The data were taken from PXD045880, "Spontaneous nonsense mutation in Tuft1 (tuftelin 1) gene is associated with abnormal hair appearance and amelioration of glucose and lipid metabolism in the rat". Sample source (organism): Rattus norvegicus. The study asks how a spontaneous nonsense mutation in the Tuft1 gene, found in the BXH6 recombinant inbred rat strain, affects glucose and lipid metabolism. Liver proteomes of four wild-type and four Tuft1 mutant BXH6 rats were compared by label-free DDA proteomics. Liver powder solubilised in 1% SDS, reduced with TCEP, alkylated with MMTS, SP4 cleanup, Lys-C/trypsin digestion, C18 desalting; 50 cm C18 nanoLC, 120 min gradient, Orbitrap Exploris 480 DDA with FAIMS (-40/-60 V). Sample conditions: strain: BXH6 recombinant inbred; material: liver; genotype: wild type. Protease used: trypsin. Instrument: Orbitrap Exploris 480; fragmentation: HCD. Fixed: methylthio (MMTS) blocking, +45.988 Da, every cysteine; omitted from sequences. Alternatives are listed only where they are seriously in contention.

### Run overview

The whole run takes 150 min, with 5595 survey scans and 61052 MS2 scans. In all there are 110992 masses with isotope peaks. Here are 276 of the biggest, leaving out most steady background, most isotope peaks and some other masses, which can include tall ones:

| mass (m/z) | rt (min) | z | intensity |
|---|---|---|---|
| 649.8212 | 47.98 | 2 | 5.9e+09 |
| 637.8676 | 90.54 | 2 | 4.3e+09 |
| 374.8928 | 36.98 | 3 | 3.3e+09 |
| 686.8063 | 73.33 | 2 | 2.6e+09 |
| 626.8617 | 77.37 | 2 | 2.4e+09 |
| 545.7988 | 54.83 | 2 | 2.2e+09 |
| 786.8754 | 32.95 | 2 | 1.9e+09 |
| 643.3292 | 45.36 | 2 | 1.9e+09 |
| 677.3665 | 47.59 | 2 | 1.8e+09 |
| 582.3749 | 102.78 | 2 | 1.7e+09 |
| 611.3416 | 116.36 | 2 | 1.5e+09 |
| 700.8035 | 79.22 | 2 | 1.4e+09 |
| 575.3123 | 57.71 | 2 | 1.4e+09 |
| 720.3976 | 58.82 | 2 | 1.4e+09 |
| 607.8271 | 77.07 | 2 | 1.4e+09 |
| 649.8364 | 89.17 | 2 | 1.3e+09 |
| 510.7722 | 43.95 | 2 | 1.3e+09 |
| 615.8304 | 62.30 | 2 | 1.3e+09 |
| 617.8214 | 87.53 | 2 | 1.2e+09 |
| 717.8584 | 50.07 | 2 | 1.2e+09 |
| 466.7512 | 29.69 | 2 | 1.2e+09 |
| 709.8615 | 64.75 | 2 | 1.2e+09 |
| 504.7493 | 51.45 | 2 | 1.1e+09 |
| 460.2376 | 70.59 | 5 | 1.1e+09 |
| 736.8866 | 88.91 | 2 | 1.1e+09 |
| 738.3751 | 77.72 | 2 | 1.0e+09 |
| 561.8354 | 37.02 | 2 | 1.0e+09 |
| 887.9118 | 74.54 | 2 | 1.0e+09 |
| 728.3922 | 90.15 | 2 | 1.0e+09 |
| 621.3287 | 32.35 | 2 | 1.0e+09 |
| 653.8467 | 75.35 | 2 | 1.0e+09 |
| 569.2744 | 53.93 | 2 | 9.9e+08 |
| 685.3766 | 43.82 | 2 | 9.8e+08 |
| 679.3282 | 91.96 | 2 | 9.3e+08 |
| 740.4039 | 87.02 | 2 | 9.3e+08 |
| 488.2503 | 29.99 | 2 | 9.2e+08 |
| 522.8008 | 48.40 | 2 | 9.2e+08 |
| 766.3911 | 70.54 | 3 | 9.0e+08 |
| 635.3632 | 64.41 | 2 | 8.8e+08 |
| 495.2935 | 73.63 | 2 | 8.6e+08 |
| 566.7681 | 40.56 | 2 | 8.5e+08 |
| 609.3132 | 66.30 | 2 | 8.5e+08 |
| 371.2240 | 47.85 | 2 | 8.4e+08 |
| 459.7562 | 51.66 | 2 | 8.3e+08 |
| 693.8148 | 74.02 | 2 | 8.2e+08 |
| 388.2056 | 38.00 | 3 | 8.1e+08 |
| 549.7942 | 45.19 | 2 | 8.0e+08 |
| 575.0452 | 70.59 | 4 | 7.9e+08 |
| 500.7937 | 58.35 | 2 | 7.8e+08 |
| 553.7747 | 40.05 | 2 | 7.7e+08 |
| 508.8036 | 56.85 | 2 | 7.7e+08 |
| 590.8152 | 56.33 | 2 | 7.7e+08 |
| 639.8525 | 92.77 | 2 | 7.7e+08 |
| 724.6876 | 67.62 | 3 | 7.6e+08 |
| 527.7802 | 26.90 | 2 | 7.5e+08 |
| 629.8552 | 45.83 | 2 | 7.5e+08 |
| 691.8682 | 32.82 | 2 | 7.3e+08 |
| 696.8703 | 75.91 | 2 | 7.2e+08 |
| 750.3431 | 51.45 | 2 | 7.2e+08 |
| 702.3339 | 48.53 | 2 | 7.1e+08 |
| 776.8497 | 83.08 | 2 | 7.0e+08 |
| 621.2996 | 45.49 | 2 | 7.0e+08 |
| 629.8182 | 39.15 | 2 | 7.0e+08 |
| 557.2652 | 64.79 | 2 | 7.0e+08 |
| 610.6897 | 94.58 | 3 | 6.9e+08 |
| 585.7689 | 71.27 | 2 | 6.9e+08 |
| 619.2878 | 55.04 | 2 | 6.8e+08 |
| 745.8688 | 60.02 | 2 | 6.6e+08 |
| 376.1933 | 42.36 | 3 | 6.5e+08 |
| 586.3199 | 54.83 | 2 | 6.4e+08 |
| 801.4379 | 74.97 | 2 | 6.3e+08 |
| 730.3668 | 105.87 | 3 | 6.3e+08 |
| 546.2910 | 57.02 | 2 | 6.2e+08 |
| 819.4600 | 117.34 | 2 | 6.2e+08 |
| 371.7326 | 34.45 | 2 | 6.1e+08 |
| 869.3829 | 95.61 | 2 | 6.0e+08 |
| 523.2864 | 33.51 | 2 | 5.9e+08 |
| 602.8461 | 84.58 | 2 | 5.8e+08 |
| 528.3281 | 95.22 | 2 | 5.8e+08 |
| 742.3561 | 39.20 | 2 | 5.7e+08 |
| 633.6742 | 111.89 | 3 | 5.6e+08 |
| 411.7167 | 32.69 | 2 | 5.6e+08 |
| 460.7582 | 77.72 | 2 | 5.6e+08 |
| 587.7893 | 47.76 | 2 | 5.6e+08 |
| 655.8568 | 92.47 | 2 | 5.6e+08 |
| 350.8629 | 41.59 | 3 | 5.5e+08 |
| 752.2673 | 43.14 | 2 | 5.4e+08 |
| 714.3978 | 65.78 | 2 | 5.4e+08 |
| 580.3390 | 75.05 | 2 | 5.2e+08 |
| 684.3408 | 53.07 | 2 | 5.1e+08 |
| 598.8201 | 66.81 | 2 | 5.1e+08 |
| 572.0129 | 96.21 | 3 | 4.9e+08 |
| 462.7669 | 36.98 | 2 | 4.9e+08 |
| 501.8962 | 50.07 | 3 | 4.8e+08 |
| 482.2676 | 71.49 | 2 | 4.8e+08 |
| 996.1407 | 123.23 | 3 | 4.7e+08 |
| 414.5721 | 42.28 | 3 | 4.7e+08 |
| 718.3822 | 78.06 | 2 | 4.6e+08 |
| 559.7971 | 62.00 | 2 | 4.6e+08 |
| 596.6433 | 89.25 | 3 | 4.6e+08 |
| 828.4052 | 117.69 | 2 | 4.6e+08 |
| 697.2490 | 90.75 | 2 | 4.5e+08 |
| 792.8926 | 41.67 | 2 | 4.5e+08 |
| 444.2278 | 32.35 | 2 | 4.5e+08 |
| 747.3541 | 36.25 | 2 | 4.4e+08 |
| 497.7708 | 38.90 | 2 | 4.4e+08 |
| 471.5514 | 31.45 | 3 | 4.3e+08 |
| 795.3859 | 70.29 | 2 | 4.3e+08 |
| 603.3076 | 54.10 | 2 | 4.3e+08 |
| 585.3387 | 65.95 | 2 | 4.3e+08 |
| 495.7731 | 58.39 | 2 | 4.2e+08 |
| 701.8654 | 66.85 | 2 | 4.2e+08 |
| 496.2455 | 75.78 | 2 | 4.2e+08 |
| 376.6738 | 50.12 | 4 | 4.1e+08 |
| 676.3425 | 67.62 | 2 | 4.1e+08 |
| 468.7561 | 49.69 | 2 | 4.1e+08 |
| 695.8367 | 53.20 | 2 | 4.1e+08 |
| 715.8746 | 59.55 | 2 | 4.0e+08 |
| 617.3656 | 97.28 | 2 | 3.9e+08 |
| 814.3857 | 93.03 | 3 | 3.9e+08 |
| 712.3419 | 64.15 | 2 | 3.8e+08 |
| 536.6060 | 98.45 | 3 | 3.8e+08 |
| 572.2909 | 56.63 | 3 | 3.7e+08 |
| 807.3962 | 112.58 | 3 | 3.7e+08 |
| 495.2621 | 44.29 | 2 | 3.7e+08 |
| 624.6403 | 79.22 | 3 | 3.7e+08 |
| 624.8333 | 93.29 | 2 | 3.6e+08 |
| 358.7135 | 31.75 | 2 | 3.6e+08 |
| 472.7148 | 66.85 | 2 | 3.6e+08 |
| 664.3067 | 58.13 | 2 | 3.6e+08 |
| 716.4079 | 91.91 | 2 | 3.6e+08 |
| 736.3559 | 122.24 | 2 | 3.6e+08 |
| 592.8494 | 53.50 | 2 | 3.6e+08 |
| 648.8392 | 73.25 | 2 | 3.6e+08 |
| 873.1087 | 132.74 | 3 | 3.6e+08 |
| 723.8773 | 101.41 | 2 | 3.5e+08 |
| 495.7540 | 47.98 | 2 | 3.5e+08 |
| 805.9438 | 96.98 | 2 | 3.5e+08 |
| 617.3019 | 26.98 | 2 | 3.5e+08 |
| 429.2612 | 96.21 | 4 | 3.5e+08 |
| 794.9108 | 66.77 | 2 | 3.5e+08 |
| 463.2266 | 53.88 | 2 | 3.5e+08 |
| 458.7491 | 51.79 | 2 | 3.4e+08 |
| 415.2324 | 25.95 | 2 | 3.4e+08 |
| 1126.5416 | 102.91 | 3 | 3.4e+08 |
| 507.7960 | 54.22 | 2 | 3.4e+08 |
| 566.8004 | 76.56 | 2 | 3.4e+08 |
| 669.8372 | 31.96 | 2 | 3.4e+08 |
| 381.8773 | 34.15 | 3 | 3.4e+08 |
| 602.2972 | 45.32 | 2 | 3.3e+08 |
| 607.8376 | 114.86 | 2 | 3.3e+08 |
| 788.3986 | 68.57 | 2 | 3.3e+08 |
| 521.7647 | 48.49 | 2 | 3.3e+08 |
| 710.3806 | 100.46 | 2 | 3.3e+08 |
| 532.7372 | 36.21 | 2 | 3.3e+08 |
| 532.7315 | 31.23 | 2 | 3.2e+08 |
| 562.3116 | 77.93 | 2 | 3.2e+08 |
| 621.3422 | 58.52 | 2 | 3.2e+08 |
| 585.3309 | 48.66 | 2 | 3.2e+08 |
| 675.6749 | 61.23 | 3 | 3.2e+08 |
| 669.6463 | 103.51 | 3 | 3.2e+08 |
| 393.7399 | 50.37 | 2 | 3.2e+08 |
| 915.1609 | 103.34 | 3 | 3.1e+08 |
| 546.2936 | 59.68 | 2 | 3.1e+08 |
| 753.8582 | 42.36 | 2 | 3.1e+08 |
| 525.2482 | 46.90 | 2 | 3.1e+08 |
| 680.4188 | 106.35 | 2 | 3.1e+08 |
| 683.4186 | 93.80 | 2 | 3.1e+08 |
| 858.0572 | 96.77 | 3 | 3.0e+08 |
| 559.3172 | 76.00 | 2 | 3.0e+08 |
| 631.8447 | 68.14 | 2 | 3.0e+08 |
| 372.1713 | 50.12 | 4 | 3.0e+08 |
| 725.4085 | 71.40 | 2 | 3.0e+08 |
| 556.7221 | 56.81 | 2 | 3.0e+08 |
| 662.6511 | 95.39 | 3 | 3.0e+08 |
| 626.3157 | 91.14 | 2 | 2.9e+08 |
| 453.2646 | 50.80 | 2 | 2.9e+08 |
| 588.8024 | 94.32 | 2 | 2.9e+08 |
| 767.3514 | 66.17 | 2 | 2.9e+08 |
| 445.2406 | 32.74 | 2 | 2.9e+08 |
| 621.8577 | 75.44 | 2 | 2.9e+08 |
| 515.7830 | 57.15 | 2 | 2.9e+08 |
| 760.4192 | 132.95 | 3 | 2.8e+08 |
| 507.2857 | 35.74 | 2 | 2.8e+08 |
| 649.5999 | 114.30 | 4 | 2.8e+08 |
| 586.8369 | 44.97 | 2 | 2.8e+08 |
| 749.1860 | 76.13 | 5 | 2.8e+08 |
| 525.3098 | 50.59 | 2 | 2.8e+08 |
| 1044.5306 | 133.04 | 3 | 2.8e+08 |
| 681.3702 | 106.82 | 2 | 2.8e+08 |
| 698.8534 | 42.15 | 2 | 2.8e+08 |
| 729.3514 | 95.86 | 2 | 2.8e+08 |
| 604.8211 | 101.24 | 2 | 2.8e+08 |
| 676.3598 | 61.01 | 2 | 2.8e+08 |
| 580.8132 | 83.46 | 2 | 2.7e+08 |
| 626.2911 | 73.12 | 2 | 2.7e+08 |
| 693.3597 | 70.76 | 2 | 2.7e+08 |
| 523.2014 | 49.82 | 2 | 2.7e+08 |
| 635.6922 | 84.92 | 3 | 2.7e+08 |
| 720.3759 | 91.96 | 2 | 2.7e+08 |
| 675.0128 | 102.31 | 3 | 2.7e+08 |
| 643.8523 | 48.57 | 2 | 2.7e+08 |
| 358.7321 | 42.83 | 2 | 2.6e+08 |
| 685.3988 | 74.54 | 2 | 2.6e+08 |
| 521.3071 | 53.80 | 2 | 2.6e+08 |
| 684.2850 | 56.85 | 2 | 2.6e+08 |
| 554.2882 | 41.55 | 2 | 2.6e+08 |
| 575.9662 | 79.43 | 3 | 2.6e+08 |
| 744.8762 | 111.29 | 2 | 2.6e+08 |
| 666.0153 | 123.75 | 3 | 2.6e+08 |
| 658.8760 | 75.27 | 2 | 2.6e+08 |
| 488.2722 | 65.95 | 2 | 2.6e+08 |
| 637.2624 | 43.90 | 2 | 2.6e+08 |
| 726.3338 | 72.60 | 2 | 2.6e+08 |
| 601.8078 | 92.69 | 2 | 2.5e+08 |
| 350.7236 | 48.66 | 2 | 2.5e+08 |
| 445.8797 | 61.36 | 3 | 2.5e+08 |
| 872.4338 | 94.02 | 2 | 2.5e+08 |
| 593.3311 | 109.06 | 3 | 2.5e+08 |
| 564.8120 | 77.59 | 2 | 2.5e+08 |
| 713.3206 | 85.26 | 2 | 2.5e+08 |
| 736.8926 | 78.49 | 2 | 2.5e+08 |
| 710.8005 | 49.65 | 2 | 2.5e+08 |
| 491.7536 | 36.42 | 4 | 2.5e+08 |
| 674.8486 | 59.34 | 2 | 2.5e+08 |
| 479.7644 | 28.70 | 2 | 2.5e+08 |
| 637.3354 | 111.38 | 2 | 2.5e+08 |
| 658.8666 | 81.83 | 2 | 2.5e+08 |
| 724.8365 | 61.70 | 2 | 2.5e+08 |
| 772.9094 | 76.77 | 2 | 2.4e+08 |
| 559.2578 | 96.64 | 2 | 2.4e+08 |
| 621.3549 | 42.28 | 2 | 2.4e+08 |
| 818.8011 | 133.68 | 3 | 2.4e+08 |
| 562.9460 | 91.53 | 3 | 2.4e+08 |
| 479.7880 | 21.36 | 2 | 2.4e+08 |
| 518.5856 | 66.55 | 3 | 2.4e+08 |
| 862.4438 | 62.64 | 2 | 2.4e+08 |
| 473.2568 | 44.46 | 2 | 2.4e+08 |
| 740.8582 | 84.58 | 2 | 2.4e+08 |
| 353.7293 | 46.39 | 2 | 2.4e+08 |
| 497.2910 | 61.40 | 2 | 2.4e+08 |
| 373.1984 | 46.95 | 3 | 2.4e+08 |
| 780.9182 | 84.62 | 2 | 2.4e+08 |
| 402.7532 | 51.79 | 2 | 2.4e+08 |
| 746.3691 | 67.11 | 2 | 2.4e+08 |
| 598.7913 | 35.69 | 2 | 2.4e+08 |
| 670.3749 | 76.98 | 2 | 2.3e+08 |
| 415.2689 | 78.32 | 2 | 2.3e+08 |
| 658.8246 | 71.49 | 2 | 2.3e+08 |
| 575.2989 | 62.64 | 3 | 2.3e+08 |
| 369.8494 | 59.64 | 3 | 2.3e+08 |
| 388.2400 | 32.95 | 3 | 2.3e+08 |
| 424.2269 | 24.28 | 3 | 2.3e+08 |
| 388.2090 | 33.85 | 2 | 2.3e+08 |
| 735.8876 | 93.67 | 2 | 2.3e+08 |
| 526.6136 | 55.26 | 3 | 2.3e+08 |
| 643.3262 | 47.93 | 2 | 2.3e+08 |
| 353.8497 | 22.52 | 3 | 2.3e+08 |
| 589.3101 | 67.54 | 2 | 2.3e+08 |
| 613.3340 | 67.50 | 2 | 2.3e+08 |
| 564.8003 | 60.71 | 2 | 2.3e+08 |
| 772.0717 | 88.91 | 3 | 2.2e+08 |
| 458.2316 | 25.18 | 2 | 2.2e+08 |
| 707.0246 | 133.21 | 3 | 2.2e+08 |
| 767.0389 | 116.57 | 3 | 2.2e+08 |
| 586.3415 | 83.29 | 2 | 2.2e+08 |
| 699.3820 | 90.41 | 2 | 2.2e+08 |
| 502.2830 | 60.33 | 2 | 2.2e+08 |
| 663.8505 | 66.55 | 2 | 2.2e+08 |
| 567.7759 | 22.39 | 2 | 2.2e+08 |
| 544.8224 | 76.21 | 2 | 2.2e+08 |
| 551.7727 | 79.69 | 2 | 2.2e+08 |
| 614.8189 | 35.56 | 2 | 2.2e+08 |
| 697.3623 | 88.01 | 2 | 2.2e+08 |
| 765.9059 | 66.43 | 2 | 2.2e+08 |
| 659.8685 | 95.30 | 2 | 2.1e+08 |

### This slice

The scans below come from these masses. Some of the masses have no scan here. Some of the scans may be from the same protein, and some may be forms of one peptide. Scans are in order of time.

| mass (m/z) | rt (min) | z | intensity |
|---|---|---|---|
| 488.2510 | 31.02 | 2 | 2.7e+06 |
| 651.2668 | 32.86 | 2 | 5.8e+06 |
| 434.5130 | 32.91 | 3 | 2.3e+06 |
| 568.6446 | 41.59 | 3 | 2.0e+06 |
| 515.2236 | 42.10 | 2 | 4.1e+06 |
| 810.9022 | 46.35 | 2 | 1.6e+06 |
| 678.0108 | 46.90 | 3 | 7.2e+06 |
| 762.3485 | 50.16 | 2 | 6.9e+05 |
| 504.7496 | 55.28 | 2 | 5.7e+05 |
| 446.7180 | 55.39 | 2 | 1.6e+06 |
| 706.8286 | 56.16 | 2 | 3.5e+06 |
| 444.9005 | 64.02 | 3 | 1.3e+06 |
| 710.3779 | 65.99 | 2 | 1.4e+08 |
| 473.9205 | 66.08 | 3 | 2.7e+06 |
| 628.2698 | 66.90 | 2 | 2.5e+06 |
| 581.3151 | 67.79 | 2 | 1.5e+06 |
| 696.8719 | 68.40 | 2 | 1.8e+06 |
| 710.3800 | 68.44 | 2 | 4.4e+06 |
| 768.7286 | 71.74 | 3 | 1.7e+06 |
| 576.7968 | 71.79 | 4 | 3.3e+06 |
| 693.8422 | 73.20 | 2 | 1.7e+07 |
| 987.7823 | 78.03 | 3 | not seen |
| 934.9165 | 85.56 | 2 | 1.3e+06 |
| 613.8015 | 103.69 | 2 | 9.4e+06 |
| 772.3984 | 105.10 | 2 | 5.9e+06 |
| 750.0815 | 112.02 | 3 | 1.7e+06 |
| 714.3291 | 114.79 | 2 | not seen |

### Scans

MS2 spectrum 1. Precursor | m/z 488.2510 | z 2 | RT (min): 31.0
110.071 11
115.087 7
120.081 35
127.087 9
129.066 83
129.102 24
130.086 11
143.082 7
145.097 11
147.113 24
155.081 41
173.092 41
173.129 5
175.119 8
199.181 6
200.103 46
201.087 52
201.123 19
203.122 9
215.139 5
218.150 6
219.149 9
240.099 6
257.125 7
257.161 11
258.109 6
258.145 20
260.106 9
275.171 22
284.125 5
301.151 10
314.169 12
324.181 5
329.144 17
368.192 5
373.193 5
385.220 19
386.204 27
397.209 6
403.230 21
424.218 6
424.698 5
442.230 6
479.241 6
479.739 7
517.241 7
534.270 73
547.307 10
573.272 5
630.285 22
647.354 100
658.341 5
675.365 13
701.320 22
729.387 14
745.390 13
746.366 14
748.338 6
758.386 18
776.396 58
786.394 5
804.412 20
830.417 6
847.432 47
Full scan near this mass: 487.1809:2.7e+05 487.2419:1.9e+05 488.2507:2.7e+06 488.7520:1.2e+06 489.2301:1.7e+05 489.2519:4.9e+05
Interpreted peaks: 115.087: internal-AA-CO, 129.066: b2+, 129.102: y1-H2O+, 130.086: y1-NH3+, 143.082: internal-AA, 147.113: y1+, 173.092: internal-AE-CO, 200.103: b3+, 201.087: internal-AE, 257.125: internal-QQ, 257.161: y2-H2O+, 258.145: y2-NH3+, 260.106: internal-MQ, 275.171: y2+, 301.151: a4+, 314.169: internal-AEL, 324.181: y5++, 329.144: b4+, 373.193: internal-LMQ, 385.220: y3-H2O+, 386.204: y3-NH3+, 403.230: y3+, 424.218: y7++, 442.230: b5+, 479.241: precursor-H2O++, 479.739: precursor-NH3++, 517.241: y4-NH3+, 534.270: y4+, 573.272: b6+, 647.354: y5+, 758.386: y6-H2O+, 776.396: y6+, 847.432: y7+
Possible identities:
#1 GAAELMQQK | 99%

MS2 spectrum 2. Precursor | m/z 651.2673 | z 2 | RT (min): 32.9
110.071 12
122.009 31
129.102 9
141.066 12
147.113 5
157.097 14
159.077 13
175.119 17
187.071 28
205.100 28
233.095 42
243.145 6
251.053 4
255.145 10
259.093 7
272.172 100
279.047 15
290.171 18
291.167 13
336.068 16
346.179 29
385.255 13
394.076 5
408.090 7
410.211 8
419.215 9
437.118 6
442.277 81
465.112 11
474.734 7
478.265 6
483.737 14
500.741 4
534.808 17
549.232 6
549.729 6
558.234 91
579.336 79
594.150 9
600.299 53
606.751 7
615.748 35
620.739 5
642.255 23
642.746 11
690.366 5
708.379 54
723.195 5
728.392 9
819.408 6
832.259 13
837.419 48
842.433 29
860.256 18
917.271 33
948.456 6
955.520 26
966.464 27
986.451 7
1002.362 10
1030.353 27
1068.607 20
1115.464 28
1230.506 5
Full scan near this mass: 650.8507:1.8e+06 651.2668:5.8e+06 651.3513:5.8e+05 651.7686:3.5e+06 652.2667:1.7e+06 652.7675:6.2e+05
Interpreted peaks: 110.071: immonium H, 159.077: a2+, 175.119: y1+, 187.071: b2+, 251.053: internal-CE-CO, 255.145: y2-NH3+, 259.093: internal-EE, 272.172: y2+, 279.047: internal-CE, 290.171: y5++, 336.068: b3+, 346.179: y6-NH3++, 385.255: y3+, 394.076: internal-DCE, 408.090: internal-CEE, 410.211: y7-H2O++, 419.215: y7++, 437.118: a4+, 442.277: y4+, 465.112: b4+, 474.734: y8-H2O++, 483.737: y8++, 549.232: y9-H2O++, 558.234: y9++, 579.336: y5+, 594.150: b5+, 615.748: y10++, 642.255: precursor-H2O++, 642.746: precursor-NH3++, 690.366: y6-H2O+, 708.379: y6+, 723.195: b6+, 819.408: y7-H2O+, 832.259: a7+, 837.419: y7+, 860.256: b7+, 917.271: b8+, 948.456: y8-H2O+, 966.464: y8+, 1002.362: a9+, 1030.353: b9+, 1115.464: y9+
Possible identities:
#1 ADCEEEHGIPR | 99%

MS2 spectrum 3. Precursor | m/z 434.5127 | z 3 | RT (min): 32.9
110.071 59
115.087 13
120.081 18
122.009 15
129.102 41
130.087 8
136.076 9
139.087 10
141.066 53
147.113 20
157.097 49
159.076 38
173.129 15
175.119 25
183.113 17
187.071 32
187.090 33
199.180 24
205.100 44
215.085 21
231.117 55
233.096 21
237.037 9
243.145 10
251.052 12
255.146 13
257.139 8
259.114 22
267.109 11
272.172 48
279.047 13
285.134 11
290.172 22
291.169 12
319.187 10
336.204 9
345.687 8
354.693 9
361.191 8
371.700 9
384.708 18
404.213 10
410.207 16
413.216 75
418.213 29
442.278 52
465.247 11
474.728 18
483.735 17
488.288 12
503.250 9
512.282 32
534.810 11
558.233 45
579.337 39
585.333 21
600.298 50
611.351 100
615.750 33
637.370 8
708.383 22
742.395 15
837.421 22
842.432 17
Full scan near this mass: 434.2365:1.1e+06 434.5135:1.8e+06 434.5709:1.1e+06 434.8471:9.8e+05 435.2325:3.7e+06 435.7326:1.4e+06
Same neutral mass as scan 2, at another charge and at about the same time. Recurring here: scan 2's y4+, y5+, y5++, y6+, y7+, y8++, y9++ and y10++.
Interpreted peaks: 110.071: immonium H, 159.076: a2+, 175.119: y1+, 187.071: b2+, 255.146: y2-NH3+, 272.172: y2+, 290.172: y5++, 345.687: y6-H2O++, 354.693: y6++, 410.207: y7-H2O++, 442.278: y4+, 474.728: y8-H2O++, 483.735: y8++, 558.233: y9++, 579.337: y5+, 615.750: y10++, 708.383: y6+, 837.421: y7+
Possible identities:
#1 ADCEEEHGIPR | 99%

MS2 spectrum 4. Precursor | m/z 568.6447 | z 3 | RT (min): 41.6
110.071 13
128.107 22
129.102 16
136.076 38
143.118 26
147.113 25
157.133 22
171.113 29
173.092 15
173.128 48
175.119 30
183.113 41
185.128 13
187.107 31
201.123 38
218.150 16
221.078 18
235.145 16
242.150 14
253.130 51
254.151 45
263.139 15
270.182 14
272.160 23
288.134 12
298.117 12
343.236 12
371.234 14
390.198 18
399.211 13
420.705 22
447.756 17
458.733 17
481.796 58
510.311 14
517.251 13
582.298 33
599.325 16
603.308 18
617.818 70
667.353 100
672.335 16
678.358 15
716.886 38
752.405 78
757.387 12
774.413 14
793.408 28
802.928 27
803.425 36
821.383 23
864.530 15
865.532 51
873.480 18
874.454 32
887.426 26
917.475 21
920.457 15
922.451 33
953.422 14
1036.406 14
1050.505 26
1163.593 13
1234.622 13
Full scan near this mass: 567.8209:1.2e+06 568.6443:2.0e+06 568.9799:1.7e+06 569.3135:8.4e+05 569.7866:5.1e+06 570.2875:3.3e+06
Interpreted peaks: 110.071: immonium H, 143.118: internal-AV-CO, 157.133: internal-AL-CO, 171.113: internal-AV, 173.092: internal-TA, 173.128: a2+, 175.119: y1+, 183.113: b2-H2O+, 185.128: internal-AL, 201.123: b2+, 242.150: internal-LQ, 254.151: b3-H2O+, 270.182: internal-AVV, 272.160: b3+, 399.211: y3+, 582.298: y10++, 599.325: y5+, 617.818: y11++, 667.353: y12++, 716.886: y13++, 752.405: y14++, 793.408: y7+, 802.928: y15++, 803.425: y15++ 13C, 922.451: y8+, 1050.505: y9+, 1163.593: y10+, 1234.622: y11+
Possible identities:
#1 VTAVVALQEGHSLSHR | 99%

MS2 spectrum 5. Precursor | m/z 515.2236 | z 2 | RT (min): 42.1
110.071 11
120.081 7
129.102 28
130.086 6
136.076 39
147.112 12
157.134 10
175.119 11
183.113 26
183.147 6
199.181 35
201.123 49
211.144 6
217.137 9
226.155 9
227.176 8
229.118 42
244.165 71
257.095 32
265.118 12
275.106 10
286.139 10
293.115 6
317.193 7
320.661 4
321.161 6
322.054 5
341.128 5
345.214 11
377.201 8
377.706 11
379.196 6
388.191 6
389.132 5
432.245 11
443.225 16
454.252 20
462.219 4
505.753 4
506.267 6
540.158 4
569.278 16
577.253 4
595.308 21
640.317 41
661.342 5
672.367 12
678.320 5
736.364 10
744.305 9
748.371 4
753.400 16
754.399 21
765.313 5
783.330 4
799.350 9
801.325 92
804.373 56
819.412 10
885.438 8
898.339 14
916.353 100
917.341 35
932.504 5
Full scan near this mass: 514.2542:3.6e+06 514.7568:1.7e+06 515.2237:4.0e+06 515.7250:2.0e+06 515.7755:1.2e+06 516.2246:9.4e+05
Interpreted peaks: 129.102: y1-H2O+, 130.086: y1-NH3+, 136.076: immonium Y, 147.112: y1+, 201.123: a2+, 226.155: y2-H2O+, 229.118: b2+, 244.165: y2+, 286.139: b3+, 322.054: internal-DGC, 345.214: y3+, 432.245: y4+, 595.308: y5+, 744.305: y6+, 801.325: y7+, 898.339: y8-H2O+, 916.353: y8+
Possible identities:
#1 LDGCYSTPK | 99%

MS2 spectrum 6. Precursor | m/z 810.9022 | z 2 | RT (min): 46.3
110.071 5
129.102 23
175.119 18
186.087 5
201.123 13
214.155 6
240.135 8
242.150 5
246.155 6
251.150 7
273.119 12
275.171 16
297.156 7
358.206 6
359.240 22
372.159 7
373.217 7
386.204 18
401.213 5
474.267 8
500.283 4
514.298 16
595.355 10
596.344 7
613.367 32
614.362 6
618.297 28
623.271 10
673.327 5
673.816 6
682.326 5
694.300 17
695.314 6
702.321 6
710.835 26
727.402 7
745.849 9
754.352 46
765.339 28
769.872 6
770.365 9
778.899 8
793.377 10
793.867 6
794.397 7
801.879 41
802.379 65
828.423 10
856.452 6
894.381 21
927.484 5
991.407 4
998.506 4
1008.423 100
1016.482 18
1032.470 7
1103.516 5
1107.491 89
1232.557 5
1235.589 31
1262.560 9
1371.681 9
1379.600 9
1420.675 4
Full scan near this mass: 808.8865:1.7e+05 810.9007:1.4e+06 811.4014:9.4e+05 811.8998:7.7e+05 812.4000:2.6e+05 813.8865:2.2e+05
Interpreted peaks: 175.119: y1+, 186.087: internal-GQ, 201.123: b2+, 240.135: b3-H2O+, 246.155: y2+, 273.119: internal-SGQ, 358.206: a4+, 359.240: y3+, 386.204: b4+, 401.213: internal-SGQK, 474.267: y4+, 514.298: b5+, 595.355: b6-H2O+, 596.344: b6-NH3+, 613.367: b6+, 618.297: y11++, 673.327: y12-H2O++, 673.816: y12-NH3++, 682.326: y12++, 694.300: y6+, 702.321: y13-NH3++, 710.835: y13++, 727.402: b7+, 754.352: y14++, 765.339: y7+, 802.379: precursor-NH3++, 856.452: b8+, 894.381: y8+, 927.484: b9+, 1008.423: y9+, 1107.491: y10+, 1235.589: y11+, 1262.560: b12+, 1420.675: y13+
Possible identities:
#1 ISGQKVNEAACDIAR | 99%

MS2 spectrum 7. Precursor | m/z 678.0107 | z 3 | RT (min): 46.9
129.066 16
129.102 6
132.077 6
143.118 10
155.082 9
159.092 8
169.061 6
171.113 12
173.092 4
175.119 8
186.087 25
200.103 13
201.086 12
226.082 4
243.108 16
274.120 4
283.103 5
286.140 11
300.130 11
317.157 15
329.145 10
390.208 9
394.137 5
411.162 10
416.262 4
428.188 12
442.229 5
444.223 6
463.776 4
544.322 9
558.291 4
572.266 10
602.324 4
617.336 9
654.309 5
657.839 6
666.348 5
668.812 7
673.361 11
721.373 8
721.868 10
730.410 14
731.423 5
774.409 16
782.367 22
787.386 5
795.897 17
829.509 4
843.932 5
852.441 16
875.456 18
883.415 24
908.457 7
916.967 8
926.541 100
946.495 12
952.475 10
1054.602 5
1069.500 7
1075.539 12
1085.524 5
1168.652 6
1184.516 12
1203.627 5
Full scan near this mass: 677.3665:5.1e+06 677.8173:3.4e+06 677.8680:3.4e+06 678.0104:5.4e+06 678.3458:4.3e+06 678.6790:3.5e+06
Relative to scan 1, the neutral mass is about 1056.52 Da heavier. The peaks in common include that scan's b2+, b3+, b4+ and b5+. Shifted by that mass, divided by the ion's charge: that scan's y1+ to 1203.627 (y10+ here), y5++ to 852.441 (y14++ here), y7++ to 952.475 (y16++ here).
Interpreted peaks: 129.066: b2+, 175.119: y1+, 200.103: b3+, 329.145: b4+, 416.262: y3+, 442.229: b5+, 544.322: y4+, 602.324: y10++, 657.839: y11-NH3++, 666.348: y11++, 673.361: y5+, 721.373: y12-H2O++, 721.868: y12-NH3++, 774.409: y6+, 787.386: y13-NH3++, 795.897: y13++, 843.932: y14-NH3++, 852.441: y14++, 875.456: y7+, 908.457: y15-NH3++, 916.967: y15++, 946.495: y8+, 952.475: y16++, 1069.500: b10-NH3+, 1075.539: y9+, 1203.627: y10+
Possible identities:
#1 GAAELMQQKEATTEQQLR | 99%
Likely co-fragmented peptide: GQNQPVLNITNR/2 at m/z 677.37, with 186.087: b2+, 300.130: b3+, 390.208: y3+, 428.188: b4+, 617.336: y5+, 926.541: y8+, 1054.602: y9+

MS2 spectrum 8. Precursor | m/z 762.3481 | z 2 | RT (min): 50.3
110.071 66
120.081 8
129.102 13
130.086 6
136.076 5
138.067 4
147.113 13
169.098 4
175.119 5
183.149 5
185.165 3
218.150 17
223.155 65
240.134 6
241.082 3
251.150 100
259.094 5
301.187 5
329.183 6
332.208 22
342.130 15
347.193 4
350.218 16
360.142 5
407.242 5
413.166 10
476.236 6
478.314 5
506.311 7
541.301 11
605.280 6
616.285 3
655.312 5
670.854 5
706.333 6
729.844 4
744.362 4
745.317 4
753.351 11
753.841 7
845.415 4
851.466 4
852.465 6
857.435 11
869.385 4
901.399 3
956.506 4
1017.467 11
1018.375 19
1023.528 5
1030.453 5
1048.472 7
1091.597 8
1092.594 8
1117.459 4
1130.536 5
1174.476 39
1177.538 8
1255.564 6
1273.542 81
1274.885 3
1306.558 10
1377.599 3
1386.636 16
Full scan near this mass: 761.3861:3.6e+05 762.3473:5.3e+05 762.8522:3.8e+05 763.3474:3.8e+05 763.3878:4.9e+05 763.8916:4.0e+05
Interpreted peaks: 110.071: immonium H, 129.102: y1-H2O+, 130.086: y1-NH3+, 136.076: immonium Y, 147.113: y1+, 218.150: y2+, 223.155: a2+, 241.082: internal-EE-H2O, 251.150: b2+, 259.094: internal-EE, 329.183: y3-H2O+, 332.208: b3-H2O+, 342.130: internal-TEE-H2O, 347.193: y3+, 350.218: b3+, 360.142: internal-TEE, 407.242: b4+, 476.236: y4+, 478.314: a5+, 506.311: b5+, 605.280: y5+, 655.312: b6+, 706.333: y6+, 753.351: precursor-H2O++, 753.841: precursor-NH3++, 869.385: y7+, 901.399: b8-H2O+, 1018.375: y8+, 1030.453: b9-H2O+, 1048.472: b9+, 1117.459: y9+, 1174.476: y10+, 1273.542: y11+, 1306.558: b11+, 1377.599: b12+, 1386.636: y12+
Possible identities:
#1 HLVGVCYTEEEAK | 99%

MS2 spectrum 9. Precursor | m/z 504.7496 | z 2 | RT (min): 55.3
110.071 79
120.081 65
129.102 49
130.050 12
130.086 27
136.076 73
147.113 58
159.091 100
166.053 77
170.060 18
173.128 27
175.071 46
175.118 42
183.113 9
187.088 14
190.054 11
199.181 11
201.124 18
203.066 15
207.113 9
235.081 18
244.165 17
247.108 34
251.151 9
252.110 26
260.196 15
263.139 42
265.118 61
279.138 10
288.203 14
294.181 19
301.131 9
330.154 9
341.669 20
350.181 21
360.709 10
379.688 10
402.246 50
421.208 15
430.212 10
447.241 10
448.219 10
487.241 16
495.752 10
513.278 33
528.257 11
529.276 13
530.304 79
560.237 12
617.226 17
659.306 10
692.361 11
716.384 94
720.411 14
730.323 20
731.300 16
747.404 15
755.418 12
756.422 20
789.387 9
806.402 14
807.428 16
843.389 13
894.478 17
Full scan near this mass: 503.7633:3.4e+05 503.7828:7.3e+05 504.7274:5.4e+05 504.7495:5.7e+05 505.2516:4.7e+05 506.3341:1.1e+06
Interpreted peaks: 136.076: immonium Y, 159.091: immonium W, 175.118: y1+, 265.118: a2+, 288.203: y2+, 350.181: y5-NH3++, 402.246: y3+, 513.278: y4-NH3+, 530.304: y4+, 716.384: y5+
Possible identities:
#1 EYWQNLR | 99%

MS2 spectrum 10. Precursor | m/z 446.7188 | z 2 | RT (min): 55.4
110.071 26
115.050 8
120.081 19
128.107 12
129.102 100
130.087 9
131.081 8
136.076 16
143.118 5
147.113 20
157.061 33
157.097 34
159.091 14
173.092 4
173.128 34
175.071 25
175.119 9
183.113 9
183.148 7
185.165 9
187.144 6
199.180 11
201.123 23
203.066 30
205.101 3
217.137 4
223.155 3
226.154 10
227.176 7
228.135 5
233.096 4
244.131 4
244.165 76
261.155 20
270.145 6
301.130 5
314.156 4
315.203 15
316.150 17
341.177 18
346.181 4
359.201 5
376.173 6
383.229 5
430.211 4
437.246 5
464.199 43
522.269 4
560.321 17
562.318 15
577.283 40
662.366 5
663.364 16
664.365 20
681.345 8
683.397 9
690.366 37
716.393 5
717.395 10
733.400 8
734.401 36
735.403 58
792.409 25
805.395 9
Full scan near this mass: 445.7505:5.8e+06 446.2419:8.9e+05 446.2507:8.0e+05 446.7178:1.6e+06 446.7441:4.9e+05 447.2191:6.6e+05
Interpreted peaks: 129.102: y1-H2O+, 130.087: y1-NH3+, 147.113: y1+, 175.071: a2+, 203.066: b2+, 226.154: y2-H2O+, 244.165: y2+, 315.203: y3+, 316.150: b3+, 376.173: internal-LIC, 464.199: y4+, 577.283: y5+, 690.366: y6+, 805.395: y7+
Possible identities:
#1 SDLICAPK | 99%

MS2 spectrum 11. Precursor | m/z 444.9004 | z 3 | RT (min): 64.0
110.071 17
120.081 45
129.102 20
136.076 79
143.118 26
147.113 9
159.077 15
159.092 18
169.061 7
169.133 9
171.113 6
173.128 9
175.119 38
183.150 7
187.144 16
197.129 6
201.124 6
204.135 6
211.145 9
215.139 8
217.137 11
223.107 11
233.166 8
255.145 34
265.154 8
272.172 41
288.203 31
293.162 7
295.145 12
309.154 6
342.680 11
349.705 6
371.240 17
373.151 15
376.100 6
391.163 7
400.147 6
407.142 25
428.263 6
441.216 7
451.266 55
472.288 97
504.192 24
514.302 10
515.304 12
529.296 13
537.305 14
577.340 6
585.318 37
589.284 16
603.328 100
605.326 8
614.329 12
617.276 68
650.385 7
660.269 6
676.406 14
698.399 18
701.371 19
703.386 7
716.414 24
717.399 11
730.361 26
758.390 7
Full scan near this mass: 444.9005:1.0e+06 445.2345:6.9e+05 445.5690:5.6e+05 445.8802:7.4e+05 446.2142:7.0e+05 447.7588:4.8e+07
Interpreted peaks: 169.133: internal-VP-CO, 173.128: internal-TV-CO, 175.119: y1+, 183.150: internal-PI-CO, 197.129: internal-VP, 201.124: internal-TV, 211.145: internal-PI, 255.145: y2-NH3+, 272.172: y2+, 293.162: y5-H2O++, 349.705: y6-H2O++, 371.240: y3+, 376.100: internal-CEP, 407.142: b3+, 472.288: y4+, 504.192: b4+, 585.318: y5-H2O+, 589.284: a5+, 603.328: y5+, 617.276: b5+, 698.399: y6-H2O+, 716.414: y6+, 730.361: b6+
Possible identities:
#1 KCEPIIMTVPR | 99%

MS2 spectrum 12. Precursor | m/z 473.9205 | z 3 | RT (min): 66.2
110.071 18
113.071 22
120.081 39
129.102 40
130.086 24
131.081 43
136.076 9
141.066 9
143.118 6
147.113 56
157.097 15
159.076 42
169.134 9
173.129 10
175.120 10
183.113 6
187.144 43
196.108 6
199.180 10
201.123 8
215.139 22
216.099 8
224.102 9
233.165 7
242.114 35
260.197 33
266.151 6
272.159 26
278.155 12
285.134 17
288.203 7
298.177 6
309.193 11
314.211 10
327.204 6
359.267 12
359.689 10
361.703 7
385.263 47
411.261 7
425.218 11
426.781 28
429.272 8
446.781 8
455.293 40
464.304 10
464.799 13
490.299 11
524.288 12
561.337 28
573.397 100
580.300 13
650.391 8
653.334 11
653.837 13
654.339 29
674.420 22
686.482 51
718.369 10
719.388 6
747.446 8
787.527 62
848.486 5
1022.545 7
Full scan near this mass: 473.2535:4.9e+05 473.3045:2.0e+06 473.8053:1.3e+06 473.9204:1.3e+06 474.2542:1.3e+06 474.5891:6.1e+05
Interpreted peaks: 110.071: immonium H, 120.081: immonium F, 129.102: y1-H2O+, 130.086: y1-NH3+, 147.113: y1+, 233.165: a2+, 278.155: y2+, 425.218: y3+, 524.288: y4+, 580.300: y9++, 653.334: y5+, 653.837: y10++, 654.339: b5+, 1022.545: y8+
Possible identities:
#1 IFHQQLEVFMK | 99%

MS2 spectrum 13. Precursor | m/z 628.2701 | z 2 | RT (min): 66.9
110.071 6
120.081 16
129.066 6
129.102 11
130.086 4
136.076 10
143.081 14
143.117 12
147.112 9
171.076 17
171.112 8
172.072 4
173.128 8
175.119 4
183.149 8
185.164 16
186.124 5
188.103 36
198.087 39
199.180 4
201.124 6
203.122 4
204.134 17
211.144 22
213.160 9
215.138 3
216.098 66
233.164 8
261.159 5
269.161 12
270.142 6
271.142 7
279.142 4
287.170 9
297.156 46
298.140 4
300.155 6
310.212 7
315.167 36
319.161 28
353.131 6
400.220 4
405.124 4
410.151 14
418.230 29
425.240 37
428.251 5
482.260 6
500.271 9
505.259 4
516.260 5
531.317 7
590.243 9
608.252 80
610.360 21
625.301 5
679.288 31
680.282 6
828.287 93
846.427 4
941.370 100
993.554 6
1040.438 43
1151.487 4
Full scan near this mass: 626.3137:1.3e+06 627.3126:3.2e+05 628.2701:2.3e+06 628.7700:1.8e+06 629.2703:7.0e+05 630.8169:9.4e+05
Interpreted peaks: 129.102: y1-H2O+, 130.086: y1-NH3+, 147.112: y1+, 173.128: internal-TV-CO, 185.164: internal-VI-CO, 186.124: y2-H2O+, 188.103: a2+, 198.087: b2-H2O+, 201.124: internal-TV, 204.134: y2+, 213.160: internal-VI, 216.098: b2+, 270.142: internal-APT, 287.170: a3+, 297.156: b3-H2O+, 298.140: b3-NH3+, 315.167: b3+, 353.131: y3+, 405.124: internal-PTGC, 410.151: y4+, 428.251: b4+, 590.243: y6-H2O+, 608.252: y6+, 679.288: y7+, 828.287: y8+, 941.370: y9+, 1040.438: y10+
Possible identities:
#1 NTVICAPTGCGK | 99%

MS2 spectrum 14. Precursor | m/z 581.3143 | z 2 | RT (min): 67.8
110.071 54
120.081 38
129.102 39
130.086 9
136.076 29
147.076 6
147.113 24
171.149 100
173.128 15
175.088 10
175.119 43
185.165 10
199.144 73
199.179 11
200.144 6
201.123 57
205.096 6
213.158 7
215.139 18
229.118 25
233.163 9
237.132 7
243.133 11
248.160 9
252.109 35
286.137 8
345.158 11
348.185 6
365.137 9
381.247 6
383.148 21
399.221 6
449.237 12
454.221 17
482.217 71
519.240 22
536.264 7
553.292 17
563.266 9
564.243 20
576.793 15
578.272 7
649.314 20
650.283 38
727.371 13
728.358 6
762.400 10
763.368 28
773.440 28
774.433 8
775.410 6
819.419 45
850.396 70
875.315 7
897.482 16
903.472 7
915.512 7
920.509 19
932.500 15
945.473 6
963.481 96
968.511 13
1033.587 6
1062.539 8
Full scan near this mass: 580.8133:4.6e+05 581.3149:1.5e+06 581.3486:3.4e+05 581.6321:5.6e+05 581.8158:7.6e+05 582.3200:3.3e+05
Interpreted peaks: 129.102: y1-H2O+, 130.086: y1-NH3+, 147.113: y1+, 171.149: a2+, 199.144: b2+, 201.123: y2-NH3+, 381.247: b4-H2O+, 519.240: y5+, 650.283: y6+, 763.368: y7+, 850.396: y8+, 945.473: y9-H2O+, 963.481: y9+, 1062.539: y10+
Possible identities:
#1 VVLSLMGDEAK | 99%

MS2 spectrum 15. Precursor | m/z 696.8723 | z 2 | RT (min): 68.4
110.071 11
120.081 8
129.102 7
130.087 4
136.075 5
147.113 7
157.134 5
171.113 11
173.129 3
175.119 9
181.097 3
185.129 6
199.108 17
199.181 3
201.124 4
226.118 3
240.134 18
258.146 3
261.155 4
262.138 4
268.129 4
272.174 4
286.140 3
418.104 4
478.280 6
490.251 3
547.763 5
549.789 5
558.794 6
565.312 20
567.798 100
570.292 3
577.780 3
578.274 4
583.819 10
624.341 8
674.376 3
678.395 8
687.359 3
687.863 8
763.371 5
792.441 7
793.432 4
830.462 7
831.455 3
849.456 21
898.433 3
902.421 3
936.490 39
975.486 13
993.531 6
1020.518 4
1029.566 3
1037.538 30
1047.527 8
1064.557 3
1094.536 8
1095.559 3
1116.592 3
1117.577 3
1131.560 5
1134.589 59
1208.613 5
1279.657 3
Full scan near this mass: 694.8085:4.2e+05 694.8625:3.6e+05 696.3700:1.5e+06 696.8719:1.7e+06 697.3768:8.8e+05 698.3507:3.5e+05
Interpreted peaks: 129.102: y1-H2O+, 130.087: y1-NH3+, 136.075: immonium Y, 147.113: y1+, 157.134: a2+, 185.129: b2+, 262.138: y2+, 490.251: y4+, 687.863: precursor-H2O++, 830.462: y7+, 993.531: y8+, 1208.613: y10+, 1279.657: y11+
Possible identities:
#1 IANTYNLIEVDK | 90%
Likely co-fragmented peptide: GSLPTSGNISGFVR/2 at m/z 696.37, with 175.119: y1+, 258.146: b3+, 478.280: y4+, 565.312: y5+, 678.395: y6+, 792.441: y7+, 849.456: y8+, 936.490: y9+, 1037.538: y10+, 1134.589: y11+

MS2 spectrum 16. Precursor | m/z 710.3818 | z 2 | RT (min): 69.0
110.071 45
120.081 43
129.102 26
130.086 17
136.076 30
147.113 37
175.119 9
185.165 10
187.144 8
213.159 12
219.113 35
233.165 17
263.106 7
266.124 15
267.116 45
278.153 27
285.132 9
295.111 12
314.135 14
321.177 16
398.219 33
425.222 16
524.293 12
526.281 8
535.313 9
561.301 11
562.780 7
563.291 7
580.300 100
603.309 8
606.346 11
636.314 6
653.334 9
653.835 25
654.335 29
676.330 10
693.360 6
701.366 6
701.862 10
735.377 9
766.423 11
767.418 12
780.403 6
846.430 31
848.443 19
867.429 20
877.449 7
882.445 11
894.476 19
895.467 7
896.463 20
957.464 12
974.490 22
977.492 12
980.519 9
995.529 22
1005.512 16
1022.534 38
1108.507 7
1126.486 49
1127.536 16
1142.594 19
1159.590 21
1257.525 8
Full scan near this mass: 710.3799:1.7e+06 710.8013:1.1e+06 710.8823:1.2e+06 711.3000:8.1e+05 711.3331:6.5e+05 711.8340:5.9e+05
The same neutral mass as scan 12, in a different charge state, but 3 min later. The peaks in common include scan 12's y1+, y2+, y3+, y4+, y5+, y8+, y9++ and y10++.
Interpreted peaks: 110.071: immonium H, 120.081: immonium F, 129.102: y1-H2O+, 130.086: y1-NH3+, 147.113: y1+, 233.165: a2+, 266.124: internal-HQ, 278.153: y2+, 285.132: internal-FH, 398.219: b3+, 425.222: y3+, 524.293: y4+, 526.281: b4+, 563.291: b9-NH3++, 580.300: y9++, 653.334: y5+, 653.835: y10++, 654.335: b5+, 701.366: precursor-H2O++, 701.862: precursor-NH3++, 766.423: y6+, 767.418: b6+, 877.449: y7-NH3+, 894.476: y7+, 896.463: b7+, 995.529: b8+, 1005.512: y8-NH3+, 1022.534: y8+, 1142.594: b9+, 1159.590: y9+
Possible identities:
#1 IFHQQLEVFMK | 99%
Likely co-fragmented peptide: YMCENQATISSK/2 at m/z 710.80, with 295.111: b2+, 321.177: y3+, 535.313: y5+, 606.346: y6+, 848.443: y8+, 977.492: y9+, 1126.486: y10+, 1257.525: y11+

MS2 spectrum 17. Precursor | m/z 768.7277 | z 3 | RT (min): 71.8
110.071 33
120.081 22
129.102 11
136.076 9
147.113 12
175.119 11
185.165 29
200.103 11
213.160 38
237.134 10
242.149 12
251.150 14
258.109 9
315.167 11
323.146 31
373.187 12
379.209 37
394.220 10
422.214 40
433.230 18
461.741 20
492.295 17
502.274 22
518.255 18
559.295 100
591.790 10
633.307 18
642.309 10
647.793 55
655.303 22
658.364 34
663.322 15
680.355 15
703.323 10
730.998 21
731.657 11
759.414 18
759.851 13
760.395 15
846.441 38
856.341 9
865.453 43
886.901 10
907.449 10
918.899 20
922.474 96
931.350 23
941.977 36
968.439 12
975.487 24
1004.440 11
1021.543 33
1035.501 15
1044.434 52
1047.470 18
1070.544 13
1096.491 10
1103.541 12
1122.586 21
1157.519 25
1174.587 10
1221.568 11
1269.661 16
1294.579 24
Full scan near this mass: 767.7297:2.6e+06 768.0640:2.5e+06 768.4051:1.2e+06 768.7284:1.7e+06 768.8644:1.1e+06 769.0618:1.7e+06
Interpreted peaks: 110.071: immonium H, 120.081: immonium F, 129.102: y1-H2O+, 147.113: y1+, 237.134: internal-HV, 323.146: b3+, 373.187: internal-PFQ, 394.220: y4-H2O+, 422.214: b4+, 433.230: y9++, 461.741: y10++, 502.274: y11-H2O++, 518.255: b10++, 591.790: b11++, 633.307: b12-H2O++, 642.309: b12++, 663.322: b7+, 865.453: y9+, 907.449: b9+, 922.474: y10+, 941.977: y19++, 975.487: b20++, 1021.543: y11+, 1035.501: b10+, 1122.586: y12+, 1269.661: y13+
Possible identities:
#1 GQHVPGSPFQFTVGPLGEGGAHK | 99%

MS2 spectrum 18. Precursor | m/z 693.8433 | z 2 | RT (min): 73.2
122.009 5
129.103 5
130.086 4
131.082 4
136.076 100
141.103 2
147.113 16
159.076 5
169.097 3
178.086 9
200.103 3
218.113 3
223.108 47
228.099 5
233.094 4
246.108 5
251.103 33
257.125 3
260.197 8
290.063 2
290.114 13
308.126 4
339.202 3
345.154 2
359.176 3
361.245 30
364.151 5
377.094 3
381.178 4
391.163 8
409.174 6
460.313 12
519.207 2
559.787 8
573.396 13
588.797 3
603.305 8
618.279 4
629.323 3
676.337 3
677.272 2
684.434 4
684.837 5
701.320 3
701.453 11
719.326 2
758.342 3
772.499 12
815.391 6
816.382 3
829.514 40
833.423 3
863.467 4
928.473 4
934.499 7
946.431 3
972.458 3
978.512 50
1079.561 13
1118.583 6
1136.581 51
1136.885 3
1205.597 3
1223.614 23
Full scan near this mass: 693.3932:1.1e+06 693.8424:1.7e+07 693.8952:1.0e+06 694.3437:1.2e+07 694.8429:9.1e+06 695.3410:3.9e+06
Interpreted peaks: 129.103: y1-H2O+, 130.086: y1-NH3+, 131.082: internal-GT-CO, 136.076: immonium Y, 147.113: y1+, 159.076: internal-GT, 200.103: internal-AQ, 223.108: a2+, 228.099: internal-SGT-H2O, 233.094: b2-H2O+, 246.108: internal-SGT, 251.103: b2+, 257.125: internal-GAQ, 260.197: y2+, 290.114: b3-H2O+, 308.126: b3+, 361.245: y3+, 381.178: a4+, 391.163: b4-H2O+, 409.174: b4+, 460.313: y4+, 559.787: y11-H2O++, 573.396: y5+, 603.305: y12-H2O++, 684.434: y6-NH3+, 684.837: precursor-H2O++, 701.453: y6+, 772.499: y7+, 829.514: y8+, 978.512: y9+, 1079.561: y10+, 1136.581: y11+, 1205.597: y12-H2O+, 1223.614: y12+
Possible identities:
#1 YSGTCGAQLVTLK | 99%
Likely co-fragmented peptide: IMNVIGEPIDER/2 at m/z 693.36, with 359.176: b3+, 629.323: y5+, 815.391: y7+, 928.473: y8+

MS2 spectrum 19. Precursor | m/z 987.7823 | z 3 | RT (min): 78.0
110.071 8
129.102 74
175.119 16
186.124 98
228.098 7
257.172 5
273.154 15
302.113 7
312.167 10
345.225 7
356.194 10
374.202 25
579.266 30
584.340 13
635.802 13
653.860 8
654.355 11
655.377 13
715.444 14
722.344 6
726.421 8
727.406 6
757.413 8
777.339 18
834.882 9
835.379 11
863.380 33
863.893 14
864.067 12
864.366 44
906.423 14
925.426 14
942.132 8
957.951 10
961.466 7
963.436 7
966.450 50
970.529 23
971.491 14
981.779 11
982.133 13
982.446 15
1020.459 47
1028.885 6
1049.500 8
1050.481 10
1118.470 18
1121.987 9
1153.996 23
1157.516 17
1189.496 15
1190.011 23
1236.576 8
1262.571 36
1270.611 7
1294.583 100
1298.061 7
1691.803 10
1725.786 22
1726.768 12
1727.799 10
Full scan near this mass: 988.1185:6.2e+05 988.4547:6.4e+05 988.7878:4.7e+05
Interpreted peaks: 110.071: immonium H, 175.119: y1+, 186.124: internal-GK, 228.098: b3-H2O+, 273.154: internal-SGK, 345.225: y3+, 356.194: b4-H2O+, 374.202: b4+, 579.266: y11++, 584.340: b6+, 635.802: y12++, 655.377: b7+, 726.421: b8+, 777.339: y7+, 834.882: y16++, 835.379: y16++ 13C, 863.380: y17++, 864.366: y8+, 963.436: y9+, 966.450: precursor-CH4SO+++, 981.779: precursor-H2O+++, 1020.459: y10+, 1049.500: b21++, 1118.470: y21++, 1121.987: y22-CH4SO++, 1153.996: y22++, 1157.516: y11+, 1189.496: y23++, 1236.576: b12+, 1262.571: y25-CH4SO++, 1270.611: y12+, 1294.583: y25++, 1725.786: y17+
Possible identities:
#1 TSGKPIAATM(ox)CIGPEGDLHGVSPGECAVR | 99%

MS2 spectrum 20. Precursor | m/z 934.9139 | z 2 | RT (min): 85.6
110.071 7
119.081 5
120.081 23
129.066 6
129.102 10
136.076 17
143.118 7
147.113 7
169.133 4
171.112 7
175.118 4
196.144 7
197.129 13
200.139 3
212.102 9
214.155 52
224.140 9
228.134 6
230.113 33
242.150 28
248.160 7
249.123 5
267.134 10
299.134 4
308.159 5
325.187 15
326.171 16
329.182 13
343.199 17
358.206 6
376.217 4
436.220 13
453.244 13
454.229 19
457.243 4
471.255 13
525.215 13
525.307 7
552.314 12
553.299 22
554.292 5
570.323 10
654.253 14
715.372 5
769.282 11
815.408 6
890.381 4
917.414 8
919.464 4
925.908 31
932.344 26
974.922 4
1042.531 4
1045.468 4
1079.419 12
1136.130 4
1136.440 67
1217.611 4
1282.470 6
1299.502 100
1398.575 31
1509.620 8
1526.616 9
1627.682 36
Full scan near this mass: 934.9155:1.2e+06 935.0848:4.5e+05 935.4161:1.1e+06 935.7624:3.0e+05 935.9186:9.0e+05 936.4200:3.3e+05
Interpreted peaks: 120.081: immonium F, 129.102: y1-H2O+, 136.076: immonium Y, 147.113: y1+, 200.139: internal-QV-CO, 212.102: internal-TQ-H2O, 214.155: a2+, 224.140: b2-H2O+, 228.134: internal-QV, 230.113: internal-TQ, 242.150: b2+, 248.160: y2+, 325.187: b3-H2O+, 326.171: b3-NH3+, 329.182: internal-TQV, 343.199: b3+, 358.206: y3-H2O+, 376.217: y3+, 453.244: b4-H2O+, 454.229: b4-NH3+, 471.255: b4+, 525.215: y4+, 552.314: b5-H2O+, 553.299: b5-NH3+, 570.323: b5+, 654.253: y5+, 715.372: b6-H2O+, 769.282: y6+, 919.464: b8-H2O+, 925.908: precursor-H2O++, 932.344: y7+, 1079.419: y8+, 1136.440: y9+, 1282.470: y10-NH3+, 1299.502: y10+, 1398.575: y11+, 1509.620: y12-NH3+, 1526.616: y12+, 1627.682: y13+
Possible identities:
#1 QITQVYGFYDECQTK | 99%

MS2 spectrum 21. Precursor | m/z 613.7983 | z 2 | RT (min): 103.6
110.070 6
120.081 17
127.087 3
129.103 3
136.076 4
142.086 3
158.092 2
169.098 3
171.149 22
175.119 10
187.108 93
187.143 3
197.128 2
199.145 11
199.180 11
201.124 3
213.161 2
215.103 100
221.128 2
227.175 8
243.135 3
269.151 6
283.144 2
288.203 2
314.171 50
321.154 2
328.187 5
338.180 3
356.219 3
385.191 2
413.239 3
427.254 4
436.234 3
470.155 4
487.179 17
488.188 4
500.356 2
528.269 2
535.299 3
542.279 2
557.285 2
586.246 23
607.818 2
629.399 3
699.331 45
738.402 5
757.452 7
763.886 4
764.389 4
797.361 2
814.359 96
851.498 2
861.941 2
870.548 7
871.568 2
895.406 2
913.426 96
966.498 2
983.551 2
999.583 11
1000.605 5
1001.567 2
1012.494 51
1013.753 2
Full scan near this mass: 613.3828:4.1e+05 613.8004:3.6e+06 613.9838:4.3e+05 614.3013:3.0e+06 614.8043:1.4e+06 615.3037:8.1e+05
Interpreted peaks: 136.076: immonium Y, 158.092: y1-NH3+, 171.149: internal-VV-CO, 175.119: y1+, 187.108: a2+, 199.145: internal-VV, 213.161: internal-LV, 215.103: b2+, 314.171: b3+, 321.154: y2-NH3+, 328.187: internal-VDL, 338.180: y2+, 413.239: b4+, 427.254: internal-VVDL, 470.155: y3-NH3+, 487.179: y3+, 528.269: b5+, 586.246: y4+, 699.331: y5+, 814.359: y6+, 913.426: y7+, 1012.494: y8+
Possible identities:
#1 DVVVDLVCYR | 99%
Likely co-fragmented peptide: LLELQELVLR/2 at m/z 613.38, with 227.175: b2+, 288.203: y2+, 356.219: b3+, 500.356: y4+, 629.399: y5+, 757.452: y6+, 999.583: y8+

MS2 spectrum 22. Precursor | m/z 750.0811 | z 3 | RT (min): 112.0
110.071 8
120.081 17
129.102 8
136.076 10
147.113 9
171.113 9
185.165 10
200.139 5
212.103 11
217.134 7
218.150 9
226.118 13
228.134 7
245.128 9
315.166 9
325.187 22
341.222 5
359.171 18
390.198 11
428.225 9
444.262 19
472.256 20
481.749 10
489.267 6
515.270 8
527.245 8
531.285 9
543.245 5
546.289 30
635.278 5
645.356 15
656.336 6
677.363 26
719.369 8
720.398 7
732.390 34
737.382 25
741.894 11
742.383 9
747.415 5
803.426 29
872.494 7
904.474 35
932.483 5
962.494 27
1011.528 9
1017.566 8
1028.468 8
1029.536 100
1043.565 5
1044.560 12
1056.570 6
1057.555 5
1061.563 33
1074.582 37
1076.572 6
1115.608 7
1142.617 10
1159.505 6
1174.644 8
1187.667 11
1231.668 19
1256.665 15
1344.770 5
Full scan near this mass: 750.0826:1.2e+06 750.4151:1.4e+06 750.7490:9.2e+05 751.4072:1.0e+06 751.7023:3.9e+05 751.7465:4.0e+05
Interpreted peaks: 129.102: y1-H2O+, 147.113: y1+, 171.113: b2+, 200.139: a3+, 218.150: y2+, 226.118: internal-PQ, 228.134: b3+, 315.166: b4+, 325.187: internal-PQV, 390.198: y4+, 489.267: y5+, 527.245: b6+, 546.289: y6+, 645.356: y7+, 719.369: b8-H2O+, 732.390: y8+, 737.382: b8+, 747.415: y16-H2O++, 803.426: y9+, 904.474: y10+, 962.494: b10+, 1017.566: y11+, 1056.570: y12-H2O+, 1057.555: y12-NH3+, 1061.563: b11+, 1074.582: y12+, 1174.644: b12+, 1187.667: y13+, 1231.668: b13+
Possible identities:
#1 LGGSPDPLPQVIGLTASVGVGDAK | 99%

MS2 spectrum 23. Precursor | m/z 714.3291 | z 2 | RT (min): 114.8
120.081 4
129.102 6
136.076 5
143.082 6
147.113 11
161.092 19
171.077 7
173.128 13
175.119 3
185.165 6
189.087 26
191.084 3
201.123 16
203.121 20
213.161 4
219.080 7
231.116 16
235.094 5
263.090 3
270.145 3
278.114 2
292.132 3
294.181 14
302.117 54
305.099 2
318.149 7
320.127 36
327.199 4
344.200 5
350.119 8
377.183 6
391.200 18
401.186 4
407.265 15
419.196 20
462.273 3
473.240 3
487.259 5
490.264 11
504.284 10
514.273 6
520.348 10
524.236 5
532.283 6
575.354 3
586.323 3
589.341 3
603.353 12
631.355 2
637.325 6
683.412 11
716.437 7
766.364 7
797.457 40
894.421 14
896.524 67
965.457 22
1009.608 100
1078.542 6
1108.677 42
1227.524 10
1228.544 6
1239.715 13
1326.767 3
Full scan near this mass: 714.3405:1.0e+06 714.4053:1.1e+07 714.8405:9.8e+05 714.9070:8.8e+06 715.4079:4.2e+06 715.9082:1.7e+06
Interpreted peaks: 173.128: a2+, 175.119: y1+, 201.123: b2+, 350.119: b3+, 524.236: y4+, 637.325: y5+, 766.364: y6+, 894.421: y7+, 965.457: y8+, 1078.542: y9+, 1227.524: y10+
Possible identities:
#1 SLCLAQEICSLR | 90%
Likely co-fragmented peptide: TSMVLVNYLLFK/2 at m/z 714.41, with 147.113: y1+, 189.087: b2+, 294.181: y2+, 320.127: b3+, 407.265: y3+, 419.196: b4+, 520.348: y4+, 532.283: b5+, 631.355: b6+, 683.412: y5+, 797.457: y6+, 896.524: y7+, 1009.608: y8+, 1108.677: y9+, 1239.715: y10+

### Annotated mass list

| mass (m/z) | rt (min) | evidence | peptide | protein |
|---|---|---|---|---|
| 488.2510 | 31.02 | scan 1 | GAAELMQQK | Bhmt |
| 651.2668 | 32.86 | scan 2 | ADCEEEHGIPR | Ppa2 |
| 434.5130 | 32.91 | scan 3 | ADCEEEHGIPR | Ppa2 |
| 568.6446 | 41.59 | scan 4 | VTAVVALQEGHSLSHR | Acsf3 |
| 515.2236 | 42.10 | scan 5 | LDGCYSTPK | Naga |
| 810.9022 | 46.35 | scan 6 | ISGQKVNEAACDIAR | Bhmt |
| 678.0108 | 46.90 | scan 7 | GAAELMQQKEATTEQQLR | Bhmt |
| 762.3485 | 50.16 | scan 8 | HLVGVCYTEEEAK | Cyc1 |
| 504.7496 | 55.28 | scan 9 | EYWQNLR | Bhmt |
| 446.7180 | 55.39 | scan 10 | SDLICAPK | Coro1c |
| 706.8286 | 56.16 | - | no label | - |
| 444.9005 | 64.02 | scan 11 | KCEPIIMTVPR | Coro1c |
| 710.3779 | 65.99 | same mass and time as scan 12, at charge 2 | IFHQQLEVFMK | Bhmt |
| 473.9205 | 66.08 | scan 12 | IFHQQLEVFMK | Bhmt |
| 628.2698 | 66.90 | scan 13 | NTVICAPTGCGK | Rig1 |
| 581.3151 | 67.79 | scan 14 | VVLSLMGDEAK | Akap1 |
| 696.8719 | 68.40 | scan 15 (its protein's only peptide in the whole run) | IANTYNLIEVDK | Klhl9 (rests on one peptide) |
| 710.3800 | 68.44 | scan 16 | IFHQQLEVFMK | Bhmt |
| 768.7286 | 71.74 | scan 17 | GQHVPGSPFQFTVGPLGEGGAHK | Flna |
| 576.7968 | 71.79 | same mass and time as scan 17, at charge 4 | GQHVPGSPFQFTVGPLGEGGAHK | Flna |
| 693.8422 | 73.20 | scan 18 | YSGTCGAQLVTLK | Lamp1 |
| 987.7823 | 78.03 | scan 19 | TSGKPIAATM(ox)CIGPEGDLHGVSPGECAVR | Bhmt |
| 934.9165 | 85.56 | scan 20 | QITQVYGFYDECQTK | Ppp6c |
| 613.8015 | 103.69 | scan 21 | DVVVDLVCYR | Ogdh (or a close relative) |
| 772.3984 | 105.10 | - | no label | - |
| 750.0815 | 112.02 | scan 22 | LGGSPDPLPQVIGLTASVGVGDAK | Rig1 |
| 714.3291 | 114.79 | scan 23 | SLCLAQEICSLR | Acsf3 |

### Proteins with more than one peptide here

- Scans 1, 6, 7, 9, 12, 16 and 19: 6 peptides of Betaine--homocysteine S-methyltransferase 1 (Bhmt, O09171). These scans cover residues 94-108, 140-150, 176-204, 350-356 and 378-395 of its 407 residues.
- Scans 4 and 23: 2 peptides of Acyl-CoA synthetase family member 3 (Acsf3, D3ZUX7). These scans cover residues 158-169 and 597-612 of its 666 residues.
- Scans 10 and 11: 2 peptides of Coronin (Coro1c, A6J220). These scans cover residues 342-352 and 420-427 of its 474 residues.
- Scans 13 and 22: 2 peptides of RNA helicase (Rig1, A0A8I6GKW7). These scans cover residues 260-271 and 396-419 of its 926 residues.